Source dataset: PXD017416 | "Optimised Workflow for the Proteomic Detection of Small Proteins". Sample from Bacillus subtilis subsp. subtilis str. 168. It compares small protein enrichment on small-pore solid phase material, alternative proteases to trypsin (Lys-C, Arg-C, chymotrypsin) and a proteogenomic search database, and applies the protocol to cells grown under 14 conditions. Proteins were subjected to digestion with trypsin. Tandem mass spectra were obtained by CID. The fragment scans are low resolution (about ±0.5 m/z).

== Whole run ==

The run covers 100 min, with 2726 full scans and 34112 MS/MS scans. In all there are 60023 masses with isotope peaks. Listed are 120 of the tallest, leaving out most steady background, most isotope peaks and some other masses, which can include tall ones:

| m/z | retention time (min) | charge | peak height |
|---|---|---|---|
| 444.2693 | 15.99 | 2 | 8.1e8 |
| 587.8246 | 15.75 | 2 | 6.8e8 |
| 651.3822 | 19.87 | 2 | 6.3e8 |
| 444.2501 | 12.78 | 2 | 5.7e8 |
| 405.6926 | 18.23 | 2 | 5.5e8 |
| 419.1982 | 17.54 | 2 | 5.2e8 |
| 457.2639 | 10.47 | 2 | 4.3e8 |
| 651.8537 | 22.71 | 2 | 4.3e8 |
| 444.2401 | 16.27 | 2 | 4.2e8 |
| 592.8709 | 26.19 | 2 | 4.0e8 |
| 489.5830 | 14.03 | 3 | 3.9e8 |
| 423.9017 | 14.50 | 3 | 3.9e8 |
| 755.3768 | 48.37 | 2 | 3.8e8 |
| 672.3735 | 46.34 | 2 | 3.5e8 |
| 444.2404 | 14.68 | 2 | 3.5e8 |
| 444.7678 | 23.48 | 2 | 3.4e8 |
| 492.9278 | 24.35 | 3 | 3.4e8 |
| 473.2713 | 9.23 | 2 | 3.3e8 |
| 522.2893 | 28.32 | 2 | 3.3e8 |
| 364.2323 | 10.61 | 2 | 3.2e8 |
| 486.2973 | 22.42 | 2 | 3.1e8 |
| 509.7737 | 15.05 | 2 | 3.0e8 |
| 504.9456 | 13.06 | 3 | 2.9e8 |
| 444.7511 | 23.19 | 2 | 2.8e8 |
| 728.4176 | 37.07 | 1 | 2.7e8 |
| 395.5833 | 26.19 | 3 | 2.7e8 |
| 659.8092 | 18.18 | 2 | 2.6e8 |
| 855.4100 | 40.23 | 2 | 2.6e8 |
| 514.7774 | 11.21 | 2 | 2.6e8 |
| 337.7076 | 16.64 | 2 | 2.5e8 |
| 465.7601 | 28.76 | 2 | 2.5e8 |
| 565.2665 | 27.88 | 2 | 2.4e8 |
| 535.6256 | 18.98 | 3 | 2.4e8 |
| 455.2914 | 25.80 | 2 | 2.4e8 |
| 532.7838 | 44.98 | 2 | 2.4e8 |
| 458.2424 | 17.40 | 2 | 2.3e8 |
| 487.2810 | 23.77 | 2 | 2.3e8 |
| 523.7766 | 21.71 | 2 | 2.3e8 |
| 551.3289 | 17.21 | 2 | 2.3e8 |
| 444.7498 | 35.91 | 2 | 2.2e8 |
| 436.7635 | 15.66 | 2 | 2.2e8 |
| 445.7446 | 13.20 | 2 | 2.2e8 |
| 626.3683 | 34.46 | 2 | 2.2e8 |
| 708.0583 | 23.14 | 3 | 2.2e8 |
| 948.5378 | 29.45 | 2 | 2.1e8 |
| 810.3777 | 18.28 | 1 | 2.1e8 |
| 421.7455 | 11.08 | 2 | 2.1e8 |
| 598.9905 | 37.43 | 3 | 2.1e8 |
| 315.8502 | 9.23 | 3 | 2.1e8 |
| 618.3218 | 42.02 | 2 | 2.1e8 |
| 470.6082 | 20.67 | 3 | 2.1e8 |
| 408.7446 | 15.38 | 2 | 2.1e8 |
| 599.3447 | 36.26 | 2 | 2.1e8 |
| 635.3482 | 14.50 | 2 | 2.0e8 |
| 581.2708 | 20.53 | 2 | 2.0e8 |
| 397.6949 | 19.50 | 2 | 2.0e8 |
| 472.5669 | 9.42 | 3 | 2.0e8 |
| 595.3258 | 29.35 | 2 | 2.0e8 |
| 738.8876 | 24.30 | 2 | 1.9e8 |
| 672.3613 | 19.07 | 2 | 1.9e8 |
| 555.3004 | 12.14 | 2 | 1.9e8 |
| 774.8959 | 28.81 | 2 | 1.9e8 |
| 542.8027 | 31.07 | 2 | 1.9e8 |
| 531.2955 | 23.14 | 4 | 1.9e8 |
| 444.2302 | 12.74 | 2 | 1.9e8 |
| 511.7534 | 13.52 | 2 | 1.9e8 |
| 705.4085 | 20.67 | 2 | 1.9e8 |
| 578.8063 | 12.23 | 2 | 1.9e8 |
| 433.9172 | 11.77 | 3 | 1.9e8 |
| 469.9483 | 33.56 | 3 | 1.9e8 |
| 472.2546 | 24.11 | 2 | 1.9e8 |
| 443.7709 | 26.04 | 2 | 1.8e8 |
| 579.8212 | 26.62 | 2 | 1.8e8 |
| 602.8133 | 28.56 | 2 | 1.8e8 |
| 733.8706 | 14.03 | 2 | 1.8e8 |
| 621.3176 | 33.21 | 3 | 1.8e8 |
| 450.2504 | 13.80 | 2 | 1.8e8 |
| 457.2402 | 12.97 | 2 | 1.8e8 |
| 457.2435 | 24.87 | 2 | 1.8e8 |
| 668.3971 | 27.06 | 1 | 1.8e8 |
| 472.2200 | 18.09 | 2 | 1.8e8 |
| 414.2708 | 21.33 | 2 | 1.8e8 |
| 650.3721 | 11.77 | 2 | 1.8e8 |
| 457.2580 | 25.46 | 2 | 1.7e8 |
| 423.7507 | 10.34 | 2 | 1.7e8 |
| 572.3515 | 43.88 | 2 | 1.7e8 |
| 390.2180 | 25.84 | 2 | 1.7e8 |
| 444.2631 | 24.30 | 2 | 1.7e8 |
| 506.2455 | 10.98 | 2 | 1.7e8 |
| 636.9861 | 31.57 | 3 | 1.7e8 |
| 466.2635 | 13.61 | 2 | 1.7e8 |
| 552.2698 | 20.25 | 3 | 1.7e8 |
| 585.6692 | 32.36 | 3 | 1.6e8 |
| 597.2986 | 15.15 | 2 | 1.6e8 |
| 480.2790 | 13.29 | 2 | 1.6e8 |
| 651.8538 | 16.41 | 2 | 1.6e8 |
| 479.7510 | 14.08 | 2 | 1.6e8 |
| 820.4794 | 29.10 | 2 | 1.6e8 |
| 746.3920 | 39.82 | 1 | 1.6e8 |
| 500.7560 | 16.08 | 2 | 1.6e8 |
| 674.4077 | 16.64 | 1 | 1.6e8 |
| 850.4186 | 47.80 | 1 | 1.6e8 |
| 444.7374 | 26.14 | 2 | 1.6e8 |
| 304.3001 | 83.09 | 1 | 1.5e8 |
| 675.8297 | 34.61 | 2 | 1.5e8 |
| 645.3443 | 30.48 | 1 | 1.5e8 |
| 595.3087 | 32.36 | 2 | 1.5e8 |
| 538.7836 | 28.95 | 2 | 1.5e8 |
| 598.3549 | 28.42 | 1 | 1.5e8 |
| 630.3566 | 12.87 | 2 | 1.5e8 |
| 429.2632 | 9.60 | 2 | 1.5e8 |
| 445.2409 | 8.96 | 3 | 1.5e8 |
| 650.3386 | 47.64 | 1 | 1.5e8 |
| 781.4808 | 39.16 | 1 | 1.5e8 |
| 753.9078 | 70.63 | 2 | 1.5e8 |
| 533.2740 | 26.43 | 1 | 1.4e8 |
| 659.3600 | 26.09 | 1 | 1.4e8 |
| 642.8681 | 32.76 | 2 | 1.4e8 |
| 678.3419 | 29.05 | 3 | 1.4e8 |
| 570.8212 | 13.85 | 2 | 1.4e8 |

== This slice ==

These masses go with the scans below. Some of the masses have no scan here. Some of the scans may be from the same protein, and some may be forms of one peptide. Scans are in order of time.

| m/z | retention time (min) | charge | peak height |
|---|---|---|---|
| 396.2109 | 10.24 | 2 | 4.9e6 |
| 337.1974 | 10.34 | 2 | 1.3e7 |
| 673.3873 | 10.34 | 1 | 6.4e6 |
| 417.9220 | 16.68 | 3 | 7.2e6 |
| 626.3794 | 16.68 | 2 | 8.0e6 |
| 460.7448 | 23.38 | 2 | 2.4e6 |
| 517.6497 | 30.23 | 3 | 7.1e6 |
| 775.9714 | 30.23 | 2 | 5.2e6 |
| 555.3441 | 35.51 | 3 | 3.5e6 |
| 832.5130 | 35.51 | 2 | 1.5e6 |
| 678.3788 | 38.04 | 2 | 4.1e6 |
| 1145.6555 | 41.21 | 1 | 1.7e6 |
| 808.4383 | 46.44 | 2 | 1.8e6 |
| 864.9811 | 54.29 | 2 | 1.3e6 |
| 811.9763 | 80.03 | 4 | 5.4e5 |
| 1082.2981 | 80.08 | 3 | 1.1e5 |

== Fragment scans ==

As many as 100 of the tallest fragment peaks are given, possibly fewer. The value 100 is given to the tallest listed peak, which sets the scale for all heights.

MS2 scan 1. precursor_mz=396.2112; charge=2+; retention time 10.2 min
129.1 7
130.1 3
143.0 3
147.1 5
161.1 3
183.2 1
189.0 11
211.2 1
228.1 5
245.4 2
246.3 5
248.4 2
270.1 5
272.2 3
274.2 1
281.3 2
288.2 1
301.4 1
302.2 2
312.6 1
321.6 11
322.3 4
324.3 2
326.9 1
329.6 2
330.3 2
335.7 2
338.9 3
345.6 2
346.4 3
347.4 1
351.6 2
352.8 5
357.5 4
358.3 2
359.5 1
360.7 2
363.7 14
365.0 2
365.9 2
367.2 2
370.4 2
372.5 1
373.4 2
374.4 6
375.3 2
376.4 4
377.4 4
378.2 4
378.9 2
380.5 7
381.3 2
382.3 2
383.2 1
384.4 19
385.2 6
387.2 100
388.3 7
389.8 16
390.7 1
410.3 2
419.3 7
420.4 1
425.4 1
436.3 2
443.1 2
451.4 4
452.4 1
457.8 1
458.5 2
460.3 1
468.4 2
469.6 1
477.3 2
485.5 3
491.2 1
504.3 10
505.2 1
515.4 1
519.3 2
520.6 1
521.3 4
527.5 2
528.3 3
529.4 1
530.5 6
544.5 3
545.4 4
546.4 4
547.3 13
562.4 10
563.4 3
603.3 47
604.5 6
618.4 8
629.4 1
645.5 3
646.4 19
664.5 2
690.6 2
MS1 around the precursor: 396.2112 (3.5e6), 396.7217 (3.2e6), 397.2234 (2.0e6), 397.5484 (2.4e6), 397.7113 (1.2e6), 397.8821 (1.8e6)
Marked peaks:
147.1  y(1)
246.3  y(2)
504.3  y(4)
603.3  y(5)
189.0  b(2)
129.1  y(1)-H2O
228.1  y(2)-H2O
270.1  b(3)-H2O
528.3  b(5)-H2O
161.1  a(2)
387.2  parent-H2O^2
505.2  y(4) isotope
529.4  b(5)-H2O isotope
604.5  y(5) isotope
Best candidate: STVEEVK
Probability: 99%
Other candidates: none in contention
Protein: Large ribosomal subunit protein uL10 (rplJ, P42923)

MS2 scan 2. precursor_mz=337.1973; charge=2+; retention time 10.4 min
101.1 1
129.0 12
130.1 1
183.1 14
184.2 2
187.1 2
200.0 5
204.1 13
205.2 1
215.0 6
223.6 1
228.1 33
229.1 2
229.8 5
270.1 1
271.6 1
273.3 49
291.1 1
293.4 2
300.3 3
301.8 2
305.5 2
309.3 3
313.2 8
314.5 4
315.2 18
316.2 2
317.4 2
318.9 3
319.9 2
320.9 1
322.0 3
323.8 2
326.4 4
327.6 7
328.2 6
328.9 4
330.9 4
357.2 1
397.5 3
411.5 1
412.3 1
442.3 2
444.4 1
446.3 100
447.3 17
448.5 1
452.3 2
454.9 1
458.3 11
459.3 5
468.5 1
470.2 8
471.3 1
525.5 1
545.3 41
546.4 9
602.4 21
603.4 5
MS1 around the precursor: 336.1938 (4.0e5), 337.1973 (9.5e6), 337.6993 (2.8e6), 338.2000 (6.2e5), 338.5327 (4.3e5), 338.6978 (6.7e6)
Marked peaks:
204.1  y(2)
446.3  y(4)
545.3  y(5)
273.3  y(5)^2
602.4  y(6)
301.8  y(6)^2
129.0  b(2)
228.1  b(3)
470.2  b(5)
187.1  y(2)-NH3
315.2  y(3)-H2O
313.2  a(4)
328.2  parent-H2O^2
447.3  y(4) isotope
471.3  b(5) isotope
546.4  y(5) isotope
603.4  y(6) isotope
Best candidate: AGVIEGK
Probability: 85%
Other candidates: other, probability 15%
Protein: Large ribosomal subunit protein uL10 (rplJ, P42923)

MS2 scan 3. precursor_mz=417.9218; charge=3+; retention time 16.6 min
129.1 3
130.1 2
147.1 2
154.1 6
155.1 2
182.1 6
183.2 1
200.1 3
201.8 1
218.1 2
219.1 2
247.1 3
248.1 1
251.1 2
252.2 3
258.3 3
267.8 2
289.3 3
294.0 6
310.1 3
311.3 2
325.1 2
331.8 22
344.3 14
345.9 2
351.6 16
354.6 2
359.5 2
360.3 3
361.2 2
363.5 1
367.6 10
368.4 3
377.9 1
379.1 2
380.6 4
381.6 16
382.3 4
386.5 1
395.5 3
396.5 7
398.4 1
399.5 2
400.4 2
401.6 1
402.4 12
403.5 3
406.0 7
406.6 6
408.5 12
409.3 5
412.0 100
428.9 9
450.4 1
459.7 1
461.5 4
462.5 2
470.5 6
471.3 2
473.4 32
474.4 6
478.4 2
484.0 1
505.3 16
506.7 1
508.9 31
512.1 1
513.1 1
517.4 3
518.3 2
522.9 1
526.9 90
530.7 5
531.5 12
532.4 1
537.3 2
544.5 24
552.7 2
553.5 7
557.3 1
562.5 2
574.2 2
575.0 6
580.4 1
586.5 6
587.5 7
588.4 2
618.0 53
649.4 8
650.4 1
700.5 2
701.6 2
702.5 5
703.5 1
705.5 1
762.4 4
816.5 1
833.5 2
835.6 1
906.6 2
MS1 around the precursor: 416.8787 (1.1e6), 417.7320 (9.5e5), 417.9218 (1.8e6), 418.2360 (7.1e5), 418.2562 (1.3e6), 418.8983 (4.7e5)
Marked peaks:
218.1  y(2)
289.3  y(3)
402.4  y(4)
473.4  y(5)
586.5  y(6)
700.5  y(7)
428.9  y(8)^2
526.9  y(10)^2
562.5  y(11)^2
200.1  b(2)
129.1  y(1)-H2O
381.6  b(7)-H2O^2
508.9  b(10)-H2O^2
544.5  b(11)-H2O^2
412.0  parent-H2O^3
403.5  y(4) isotope
474.4  y(5) isotope
Best candidate: QAPVRNLALAAK
Probability: 99%
Other candidates: none in contention
Protein: Large ribosomal subunit protein uL10 (rplJ, P42923)

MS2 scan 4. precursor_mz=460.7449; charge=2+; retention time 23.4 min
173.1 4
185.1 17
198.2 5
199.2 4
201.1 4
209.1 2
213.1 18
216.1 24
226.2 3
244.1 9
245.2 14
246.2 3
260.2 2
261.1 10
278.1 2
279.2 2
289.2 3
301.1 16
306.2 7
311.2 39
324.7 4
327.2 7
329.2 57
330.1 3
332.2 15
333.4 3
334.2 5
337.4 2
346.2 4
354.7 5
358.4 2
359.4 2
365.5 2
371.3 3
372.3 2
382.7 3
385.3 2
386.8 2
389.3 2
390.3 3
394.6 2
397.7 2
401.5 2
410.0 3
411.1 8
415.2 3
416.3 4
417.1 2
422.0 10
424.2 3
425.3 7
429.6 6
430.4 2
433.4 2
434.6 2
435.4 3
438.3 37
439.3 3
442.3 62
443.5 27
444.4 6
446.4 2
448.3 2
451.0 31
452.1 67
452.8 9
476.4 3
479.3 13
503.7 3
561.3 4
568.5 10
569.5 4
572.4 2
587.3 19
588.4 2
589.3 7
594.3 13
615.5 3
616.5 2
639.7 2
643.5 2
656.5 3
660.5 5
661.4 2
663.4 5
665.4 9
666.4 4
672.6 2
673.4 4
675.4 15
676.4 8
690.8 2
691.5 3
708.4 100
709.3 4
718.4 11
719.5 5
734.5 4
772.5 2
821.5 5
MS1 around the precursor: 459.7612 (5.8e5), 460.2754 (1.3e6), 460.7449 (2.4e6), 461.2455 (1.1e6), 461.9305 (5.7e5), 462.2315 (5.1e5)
Marked peaks:
261.1  y(2)
332.2  y(3)
479.3  y(4)
594.3  y(5)
708.4  y(6)
821.5  y(7)
213.1  b(2)
327.2  b(3)
442.3  b(4)
589.3  b(5)
244.1  y(2)-NH3
185.1  a(2)
452.1  parent-H2O^2
709.3  y(6) isotope
Best candidate: VLNDFAKN
Probability: 99%
Other candidates: none in contention
Protein: Large ribosomal subunit protein uL10 (rplJ, P42923)

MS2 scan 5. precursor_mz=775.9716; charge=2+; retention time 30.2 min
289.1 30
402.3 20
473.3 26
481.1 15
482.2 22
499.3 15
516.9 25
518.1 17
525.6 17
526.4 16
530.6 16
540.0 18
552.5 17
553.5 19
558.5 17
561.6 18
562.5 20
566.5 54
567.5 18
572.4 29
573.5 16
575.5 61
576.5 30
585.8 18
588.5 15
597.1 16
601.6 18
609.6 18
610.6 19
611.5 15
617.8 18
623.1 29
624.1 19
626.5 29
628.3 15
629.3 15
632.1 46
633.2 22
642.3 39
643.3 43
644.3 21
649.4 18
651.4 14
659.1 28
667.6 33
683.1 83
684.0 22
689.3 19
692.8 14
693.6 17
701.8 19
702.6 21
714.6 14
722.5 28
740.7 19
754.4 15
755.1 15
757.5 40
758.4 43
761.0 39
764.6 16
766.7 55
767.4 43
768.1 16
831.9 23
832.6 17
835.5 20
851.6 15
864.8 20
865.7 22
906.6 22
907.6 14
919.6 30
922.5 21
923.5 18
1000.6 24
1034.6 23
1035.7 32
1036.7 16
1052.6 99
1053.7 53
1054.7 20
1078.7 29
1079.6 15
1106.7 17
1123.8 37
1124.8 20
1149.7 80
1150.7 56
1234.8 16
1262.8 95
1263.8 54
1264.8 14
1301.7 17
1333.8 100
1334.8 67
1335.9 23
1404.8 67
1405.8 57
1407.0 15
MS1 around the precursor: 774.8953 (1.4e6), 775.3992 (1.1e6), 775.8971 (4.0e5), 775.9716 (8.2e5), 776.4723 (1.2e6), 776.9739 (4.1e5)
Against scan 3, the neutral mass is about 299.19 Da heavier. Shared peaks include that scan's y(3), y(4), y(5) and y(11)^2. Shifted by that mass: that scan's b(2) to 499.3 (b(5) here).
Marked peaks:
289.1  y(3)
402.3  y(4)
473.3  y(5)
1052.6  y(10)
1123.8  y(11)
562.5  y(11)^2
626.5  y(12)^2
683.1  y(13)^2
499.3  b(5)
851.6  b(8)
1078.7  b(10)
1149.7  b(11)
575.5  b(11)^2
1262.8  b(12)
632.1  b(12)^2
1333.8  b(13)
667.6  b(13)^2
1404.8  b(14)
1106.7  y(11)-NH3
1234.8  y(12)-NH3 or a(12)
766.7  parent-H2O^2
1053.7  y(10) isotope
1079.6  b(10) isotope
1124.8  y(11) isotope
1150.7  b(11) isotope
1263.8  b(12) isotope
1334.8  b(13) isotope
1405.8  b(14) isotope
Best candidate: SVLQAPVRNLALAAK
Probability: 99%
Other candidates: none in contention
Protein: Large ribosomal subunit protein uL10 (rplJ, P42923)

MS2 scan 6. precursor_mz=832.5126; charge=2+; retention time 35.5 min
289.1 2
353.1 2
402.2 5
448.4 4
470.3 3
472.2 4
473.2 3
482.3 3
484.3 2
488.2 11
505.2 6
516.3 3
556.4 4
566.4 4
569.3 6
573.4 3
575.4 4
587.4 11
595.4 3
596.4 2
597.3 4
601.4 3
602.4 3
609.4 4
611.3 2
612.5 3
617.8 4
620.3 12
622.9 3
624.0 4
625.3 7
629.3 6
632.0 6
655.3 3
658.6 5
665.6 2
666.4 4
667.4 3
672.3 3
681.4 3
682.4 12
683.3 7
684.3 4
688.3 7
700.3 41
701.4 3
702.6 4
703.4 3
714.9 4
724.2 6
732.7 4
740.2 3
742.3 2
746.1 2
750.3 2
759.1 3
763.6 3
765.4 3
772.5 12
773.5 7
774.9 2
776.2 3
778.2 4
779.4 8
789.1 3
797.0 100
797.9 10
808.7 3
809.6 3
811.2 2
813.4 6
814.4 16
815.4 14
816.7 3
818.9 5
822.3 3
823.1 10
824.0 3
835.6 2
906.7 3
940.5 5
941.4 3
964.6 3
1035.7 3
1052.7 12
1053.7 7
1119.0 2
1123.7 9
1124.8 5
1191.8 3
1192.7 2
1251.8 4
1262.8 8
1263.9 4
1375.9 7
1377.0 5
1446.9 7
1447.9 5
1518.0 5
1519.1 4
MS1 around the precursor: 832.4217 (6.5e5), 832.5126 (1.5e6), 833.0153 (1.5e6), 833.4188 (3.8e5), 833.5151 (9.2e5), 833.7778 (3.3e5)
Relative to scan 5, this peptide measures about 113.08 Da heavier. The peaks in common include that scan's y(10) and y(11). Moved by the same mass: that scan's b(5) to 612.5 (b(6) here), b(8) to 964.6 (b(9) here), b(10) to 1191.8 (b(11) here), b(11) to 1262.8 (b(12) here), b(12) to 1375.9 (b(13) here).
Marked peaks:
700.3  y(7)
1052.7  y(10)
1123.7  y(11)
1251.8  y(12)
612.5  b(6)
964.6  b(9)
1191.8  b(11)
1262.8  b(12)
1375.9  b(13)
1518.0  b(15)
682.4  y(7)-H2O
1035.7  y(10)-NH3
595.4  b(6)-NH3
587.4  b(11)-H2O^2
683.3  y(7)-H2O isotope
701.4  y(7) isotope
1053.7  y(10) isotope
1124.8  y(11) isotope
1192.7  b(11) isotope
1263.9  b(12) isotope
1377.0  b(13) isotope
1519.1  b(15) isotope
Best candidate: LSVLQAPVRNLALAAK
Probability: 99%
Other candidates: none in contention
Protein: Large ribosomal subunit protein uL10 (rplJ, P42923)

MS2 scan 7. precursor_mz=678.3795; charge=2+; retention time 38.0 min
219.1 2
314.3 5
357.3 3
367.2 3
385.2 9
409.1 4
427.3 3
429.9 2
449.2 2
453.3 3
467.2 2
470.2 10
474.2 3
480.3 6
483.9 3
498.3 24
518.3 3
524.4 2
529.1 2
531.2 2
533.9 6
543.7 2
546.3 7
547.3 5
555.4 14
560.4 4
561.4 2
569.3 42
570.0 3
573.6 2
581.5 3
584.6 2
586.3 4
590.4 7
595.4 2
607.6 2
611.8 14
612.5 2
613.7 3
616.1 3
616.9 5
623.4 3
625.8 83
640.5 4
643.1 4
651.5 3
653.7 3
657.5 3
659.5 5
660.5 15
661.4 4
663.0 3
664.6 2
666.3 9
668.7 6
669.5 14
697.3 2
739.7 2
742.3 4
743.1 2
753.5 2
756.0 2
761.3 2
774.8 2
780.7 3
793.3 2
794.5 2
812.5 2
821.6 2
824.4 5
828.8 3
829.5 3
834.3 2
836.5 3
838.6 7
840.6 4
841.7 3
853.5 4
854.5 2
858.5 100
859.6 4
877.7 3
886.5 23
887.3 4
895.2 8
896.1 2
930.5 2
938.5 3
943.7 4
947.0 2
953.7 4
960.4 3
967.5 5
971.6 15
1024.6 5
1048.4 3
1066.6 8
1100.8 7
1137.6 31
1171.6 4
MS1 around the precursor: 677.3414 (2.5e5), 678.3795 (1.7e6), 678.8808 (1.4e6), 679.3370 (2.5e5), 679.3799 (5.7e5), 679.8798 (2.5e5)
Marked peaks:
219.1  y(2)
518.3  y(5)
858.5  y(8)
971.6  y(9)
1171.6  y(11)
385.2  b(4)
498.3  b(5)
595.4  b(6)
838.6  b(8)
967.5  b(9)
1024.6  b(10)
1137.6  b(11)
569.3  b(11)^2
625.8  b(12)^2
840.6  y(8)-H2O
367.2  b(4)-H2O
480.3  b(5)-H2O
357.3  a(4)
470.2  a(5)
669.5  parent-H2O^2
859.6  y(8) isotope
Best candidate: ALAELPSREGLLS
Probability: 99%
Other candidates: none in contention
Protein: Large ribosomal subunit protein uL10 (rplJ, P42923)

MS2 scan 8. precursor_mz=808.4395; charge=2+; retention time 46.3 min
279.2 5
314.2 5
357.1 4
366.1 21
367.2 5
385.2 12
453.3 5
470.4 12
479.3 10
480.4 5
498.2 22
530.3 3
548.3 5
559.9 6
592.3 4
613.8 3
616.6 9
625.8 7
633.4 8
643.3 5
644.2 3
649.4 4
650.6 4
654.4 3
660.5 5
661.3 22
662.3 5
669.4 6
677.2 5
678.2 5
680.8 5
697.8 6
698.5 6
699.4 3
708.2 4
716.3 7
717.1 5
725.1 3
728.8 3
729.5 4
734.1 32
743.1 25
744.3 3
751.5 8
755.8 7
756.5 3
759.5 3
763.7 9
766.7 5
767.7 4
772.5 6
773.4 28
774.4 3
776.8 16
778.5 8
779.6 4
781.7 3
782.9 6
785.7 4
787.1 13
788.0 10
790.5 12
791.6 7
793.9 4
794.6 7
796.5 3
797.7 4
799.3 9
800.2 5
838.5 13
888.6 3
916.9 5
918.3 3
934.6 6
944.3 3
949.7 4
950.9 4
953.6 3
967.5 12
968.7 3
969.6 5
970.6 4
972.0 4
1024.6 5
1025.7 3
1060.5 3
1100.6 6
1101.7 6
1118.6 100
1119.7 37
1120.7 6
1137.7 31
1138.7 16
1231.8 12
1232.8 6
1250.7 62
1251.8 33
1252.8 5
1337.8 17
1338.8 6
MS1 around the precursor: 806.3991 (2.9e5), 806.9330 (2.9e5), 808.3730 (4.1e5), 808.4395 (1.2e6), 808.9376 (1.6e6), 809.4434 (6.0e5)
Compared with scan 7, this peptide measures about 260.12 Da heavier. Shared peaks include scan 7's b(4), b(5), b(8), b(9), b(10) and b(11). Shifted by that mass: that scan's y(2) to 479.3 (y(4) here), y(5) to 778.5 (y(7) here), y(8) to 1118.6 (y(10) here), y(9) to 1231.8 (y(11) here).
Marked peaks:
279.2  y(2)
366.1  y(3)
479.3  y(4)
592.3  y(5)
649.4  y(6)
778.5  y(7)
934.6  y(8)
1118.6  y(10)
1231.8  y(11)
616.6  y(11)^2
773.4  y(14)^2
385.2  b(4)
498.2  b(5)
838.5  b(8)
967.5  b(9)
1024.6  b(10)
1137.7  b(11)
1250.7  b(12)
1337.8  b(13)
743.1  b(14)^2
1100.6  y(10)-H2O
734.1  b(14)-H2O^2
357.1  a(4)
470.4  a(5)
654.4  a(7)
799.3  parent-H2O^2
779.6  y(7) isotope
1025.7  b(10) isotope
1119.7  y(10) isotope
1138.7  b(11) isotope
1251.8  b(12) isotope
1338.8  b(13) isotope
Best candidate: ALAELPSREGLLSM[+15.9949]L
Probability: 99%
Other candidates: none in contention
Protein: Large ribosomal subunit protein uL10 (rplJ, P42923)

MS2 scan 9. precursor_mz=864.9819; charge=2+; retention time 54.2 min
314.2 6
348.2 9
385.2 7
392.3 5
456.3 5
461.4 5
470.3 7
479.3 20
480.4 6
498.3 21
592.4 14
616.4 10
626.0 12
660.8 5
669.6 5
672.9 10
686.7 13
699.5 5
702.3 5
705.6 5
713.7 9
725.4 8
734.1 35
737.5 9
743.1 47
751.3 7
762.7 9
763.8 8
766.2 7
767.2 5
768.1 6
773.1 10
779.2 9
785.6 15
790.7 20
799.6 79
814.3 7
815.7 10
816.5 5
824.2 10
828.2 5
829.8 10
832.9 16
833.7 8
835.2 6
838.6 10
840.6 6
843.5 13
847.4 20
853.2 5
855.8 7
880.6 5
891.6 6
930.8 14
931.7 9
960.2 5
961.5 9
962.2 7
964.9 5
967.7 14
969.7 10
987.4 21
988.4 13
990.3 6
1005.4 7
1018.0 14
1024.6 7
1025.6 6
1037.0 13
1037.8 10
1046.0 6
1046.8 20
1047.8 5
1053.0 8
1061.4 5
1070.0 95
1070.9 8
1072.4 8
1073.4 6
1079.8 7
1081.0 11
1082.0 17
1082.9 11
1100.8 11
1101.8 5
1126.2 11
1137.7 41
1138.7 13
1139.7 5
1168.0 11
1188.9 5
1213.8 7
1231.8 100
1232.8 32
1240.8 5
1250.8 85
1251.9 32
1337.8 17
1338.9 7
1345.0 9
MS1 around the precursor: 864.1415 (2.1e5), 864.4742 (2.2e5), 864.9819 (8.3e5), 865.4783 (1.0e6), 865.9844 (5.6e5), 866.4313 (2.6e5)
Relative to scan 8, the neutral mass is about 113.08 Da heavier. The peaks in common include scan 8's b(5), b(8), b(9), b(10), b(11), b(12), b(13) and b(14)^2. Moved by the same mass: that scan's y(2) to 392.3 (y(3) here), y(3) to 479.3 (y(4) here), y(4) to 592.4 (y(5) here), y(5) to 705.6 (y(6) here), y(6) to 762.7 (y(7) here).
Marked peaks:
392.3  y(3)
479.3  y(4)
592.4  y(5)
705.6  y(6)
762.7  y(7)
891.6  y(8)
1231.8  y(11)
616.4  y(11)^2
672.9  y(12)^2
737.5  y(13)^2
773.1  y(14)^2
829.8  y(15)^2
385.2  b(4)
498.3  b(5)
838.6  b(8)
967.7  b(9)
1024.6  b(10)
1137.7  b(11)
1250.8  b(12)
626.0  b(12)^2
1337.8  b(13)
743.1  b(14)^2
799.6  b(15)^2
461.4  y(4)-H2O
1213.8  y(11)-H2O
1025.6  b(10) isotope
1138.7  b(11) isotope
1232.8  y(11) isotope
1251.9  b(12) isotope
1338.9  b(13) isotope
Best candidate: ALAELPSREGLLSM[+15.9949]LL
Probability: 99%
Other candidates: none in contention
Protein: Large ribosomal subunit protein uL10 (rplJ, P42923)

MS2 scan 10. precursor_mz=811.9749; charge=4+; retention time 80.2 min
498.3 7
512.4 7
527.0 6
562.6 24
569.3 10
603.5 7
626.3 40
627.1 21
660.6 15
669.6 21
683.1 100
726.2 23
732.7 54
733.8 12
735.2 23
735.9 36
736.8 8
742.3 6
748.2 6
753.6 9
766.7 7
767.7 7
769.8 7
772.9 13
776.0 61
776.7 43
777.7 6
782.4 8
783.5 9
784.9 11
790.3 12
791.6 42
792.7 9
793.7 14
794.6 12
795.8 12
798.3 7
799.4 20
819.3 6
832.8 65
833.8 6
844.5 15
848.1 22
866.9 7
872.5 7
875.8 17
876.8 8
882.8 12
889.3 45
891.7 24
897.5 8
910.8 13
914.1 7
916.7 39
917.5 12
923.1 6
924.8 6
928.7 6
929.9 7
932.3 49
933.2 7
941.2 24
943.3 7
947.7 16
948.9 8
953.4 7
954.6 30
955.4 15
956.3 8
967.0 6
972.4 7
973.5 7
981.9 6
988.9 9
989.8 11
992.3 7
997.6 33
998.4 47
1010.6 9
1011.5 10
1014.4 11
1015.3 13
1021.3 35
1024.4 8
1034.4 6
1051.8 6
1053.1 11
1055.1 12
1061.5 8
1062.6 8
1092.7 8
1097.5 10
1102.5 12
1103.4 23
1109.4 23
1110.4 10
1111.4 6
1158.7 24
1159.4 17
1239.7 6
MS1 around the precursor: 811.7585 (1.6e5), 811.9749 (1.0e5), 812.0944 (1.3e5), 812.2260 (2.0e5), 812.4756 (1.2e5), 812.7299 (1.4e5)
Marked peaks:
562.6  y(11)^2
683.1  y(13)^2
732.7  y(14)^2
776.0  y(15)^2
832.8  y(16)^2
889.3  y(17)^2
954.6  y(18)^2
998.4  y(19)^2
916.7  y(26)^3
1021.3  y(29)^3
498.3  b(5)
1024.4  b(10)
669.6  b(13)^2
791.6  b(15)^2
848.1  b(16)^2
891.7  b(17)^2
941.2  b(18)^2
569.3  b(11)^2 or y(6)-NH3
626.3  b(12)^2 or y(12)^2
997.6  b(19)^2 or y(28)^3
Best candidate: ALAELPSREGLLSMLLSVLQAPVRNLALAAK
Probability: 99%
Other candidates: none in contention
Protein: Large ribosomal subunit protein uL10 (rplJ, P42923)

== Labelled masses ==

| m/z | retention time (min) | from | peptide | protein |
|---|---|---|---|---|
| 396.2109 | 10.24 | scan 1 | STVEEVK | rplJ |
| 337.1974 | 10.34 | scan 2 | AGVIEGK | rplJ |
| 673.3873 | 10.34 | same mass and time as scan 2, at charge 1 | AGVIEGK | rplJ |
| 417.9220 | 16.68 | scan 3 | QAPVRNLALAAK | rplJ |
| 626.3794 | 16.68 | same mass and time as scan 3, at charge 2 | QAPVRNLALAAK | rplJ |
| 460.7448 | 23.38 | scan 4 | VLNDFAKN | rplJ |
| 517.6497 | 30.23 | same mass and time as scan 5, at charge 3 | SVLQAPVRNLALAAK | rplJ |
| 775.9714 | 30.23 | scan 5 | SVLQAPVRNLALAAK | rplJ |
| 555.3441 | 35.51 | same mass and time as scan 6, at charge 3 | LSVLQAPVRNLALAAK | rplJ |
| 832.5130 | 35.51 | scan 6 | LSVLQAPVRNLALAAK | rplJ |
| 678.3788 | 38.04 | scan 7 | ALAELPSREGLLS | rplJ |
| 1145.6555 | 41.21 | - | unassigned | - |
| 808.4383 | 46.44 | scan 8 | ALAELPSREGLLSM[+15.9949]L | rplJ |
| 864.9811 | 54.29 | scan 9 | ALAELPSREGLLSM[+15.9949]LL | rplJ |
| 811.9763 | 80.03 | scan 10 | ALAELPSREGLLSMLLSVLQAPVRNLALAAK | rplJ |
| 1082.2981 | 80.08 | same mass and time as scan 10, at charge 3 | ALAELPSREGLLSMLLSVLQAPVRNLALAAK | rplJ |

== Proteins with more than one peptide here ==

- Scans 1, 2, 3, 4, 5, 6, 7, 8, 9 and 10: 10 peptides of Large ribosomal subunit protein uL10 (rplJ, P42923). These scans cover residues 95-102, 110-116 and 118-155 of its 166 residues.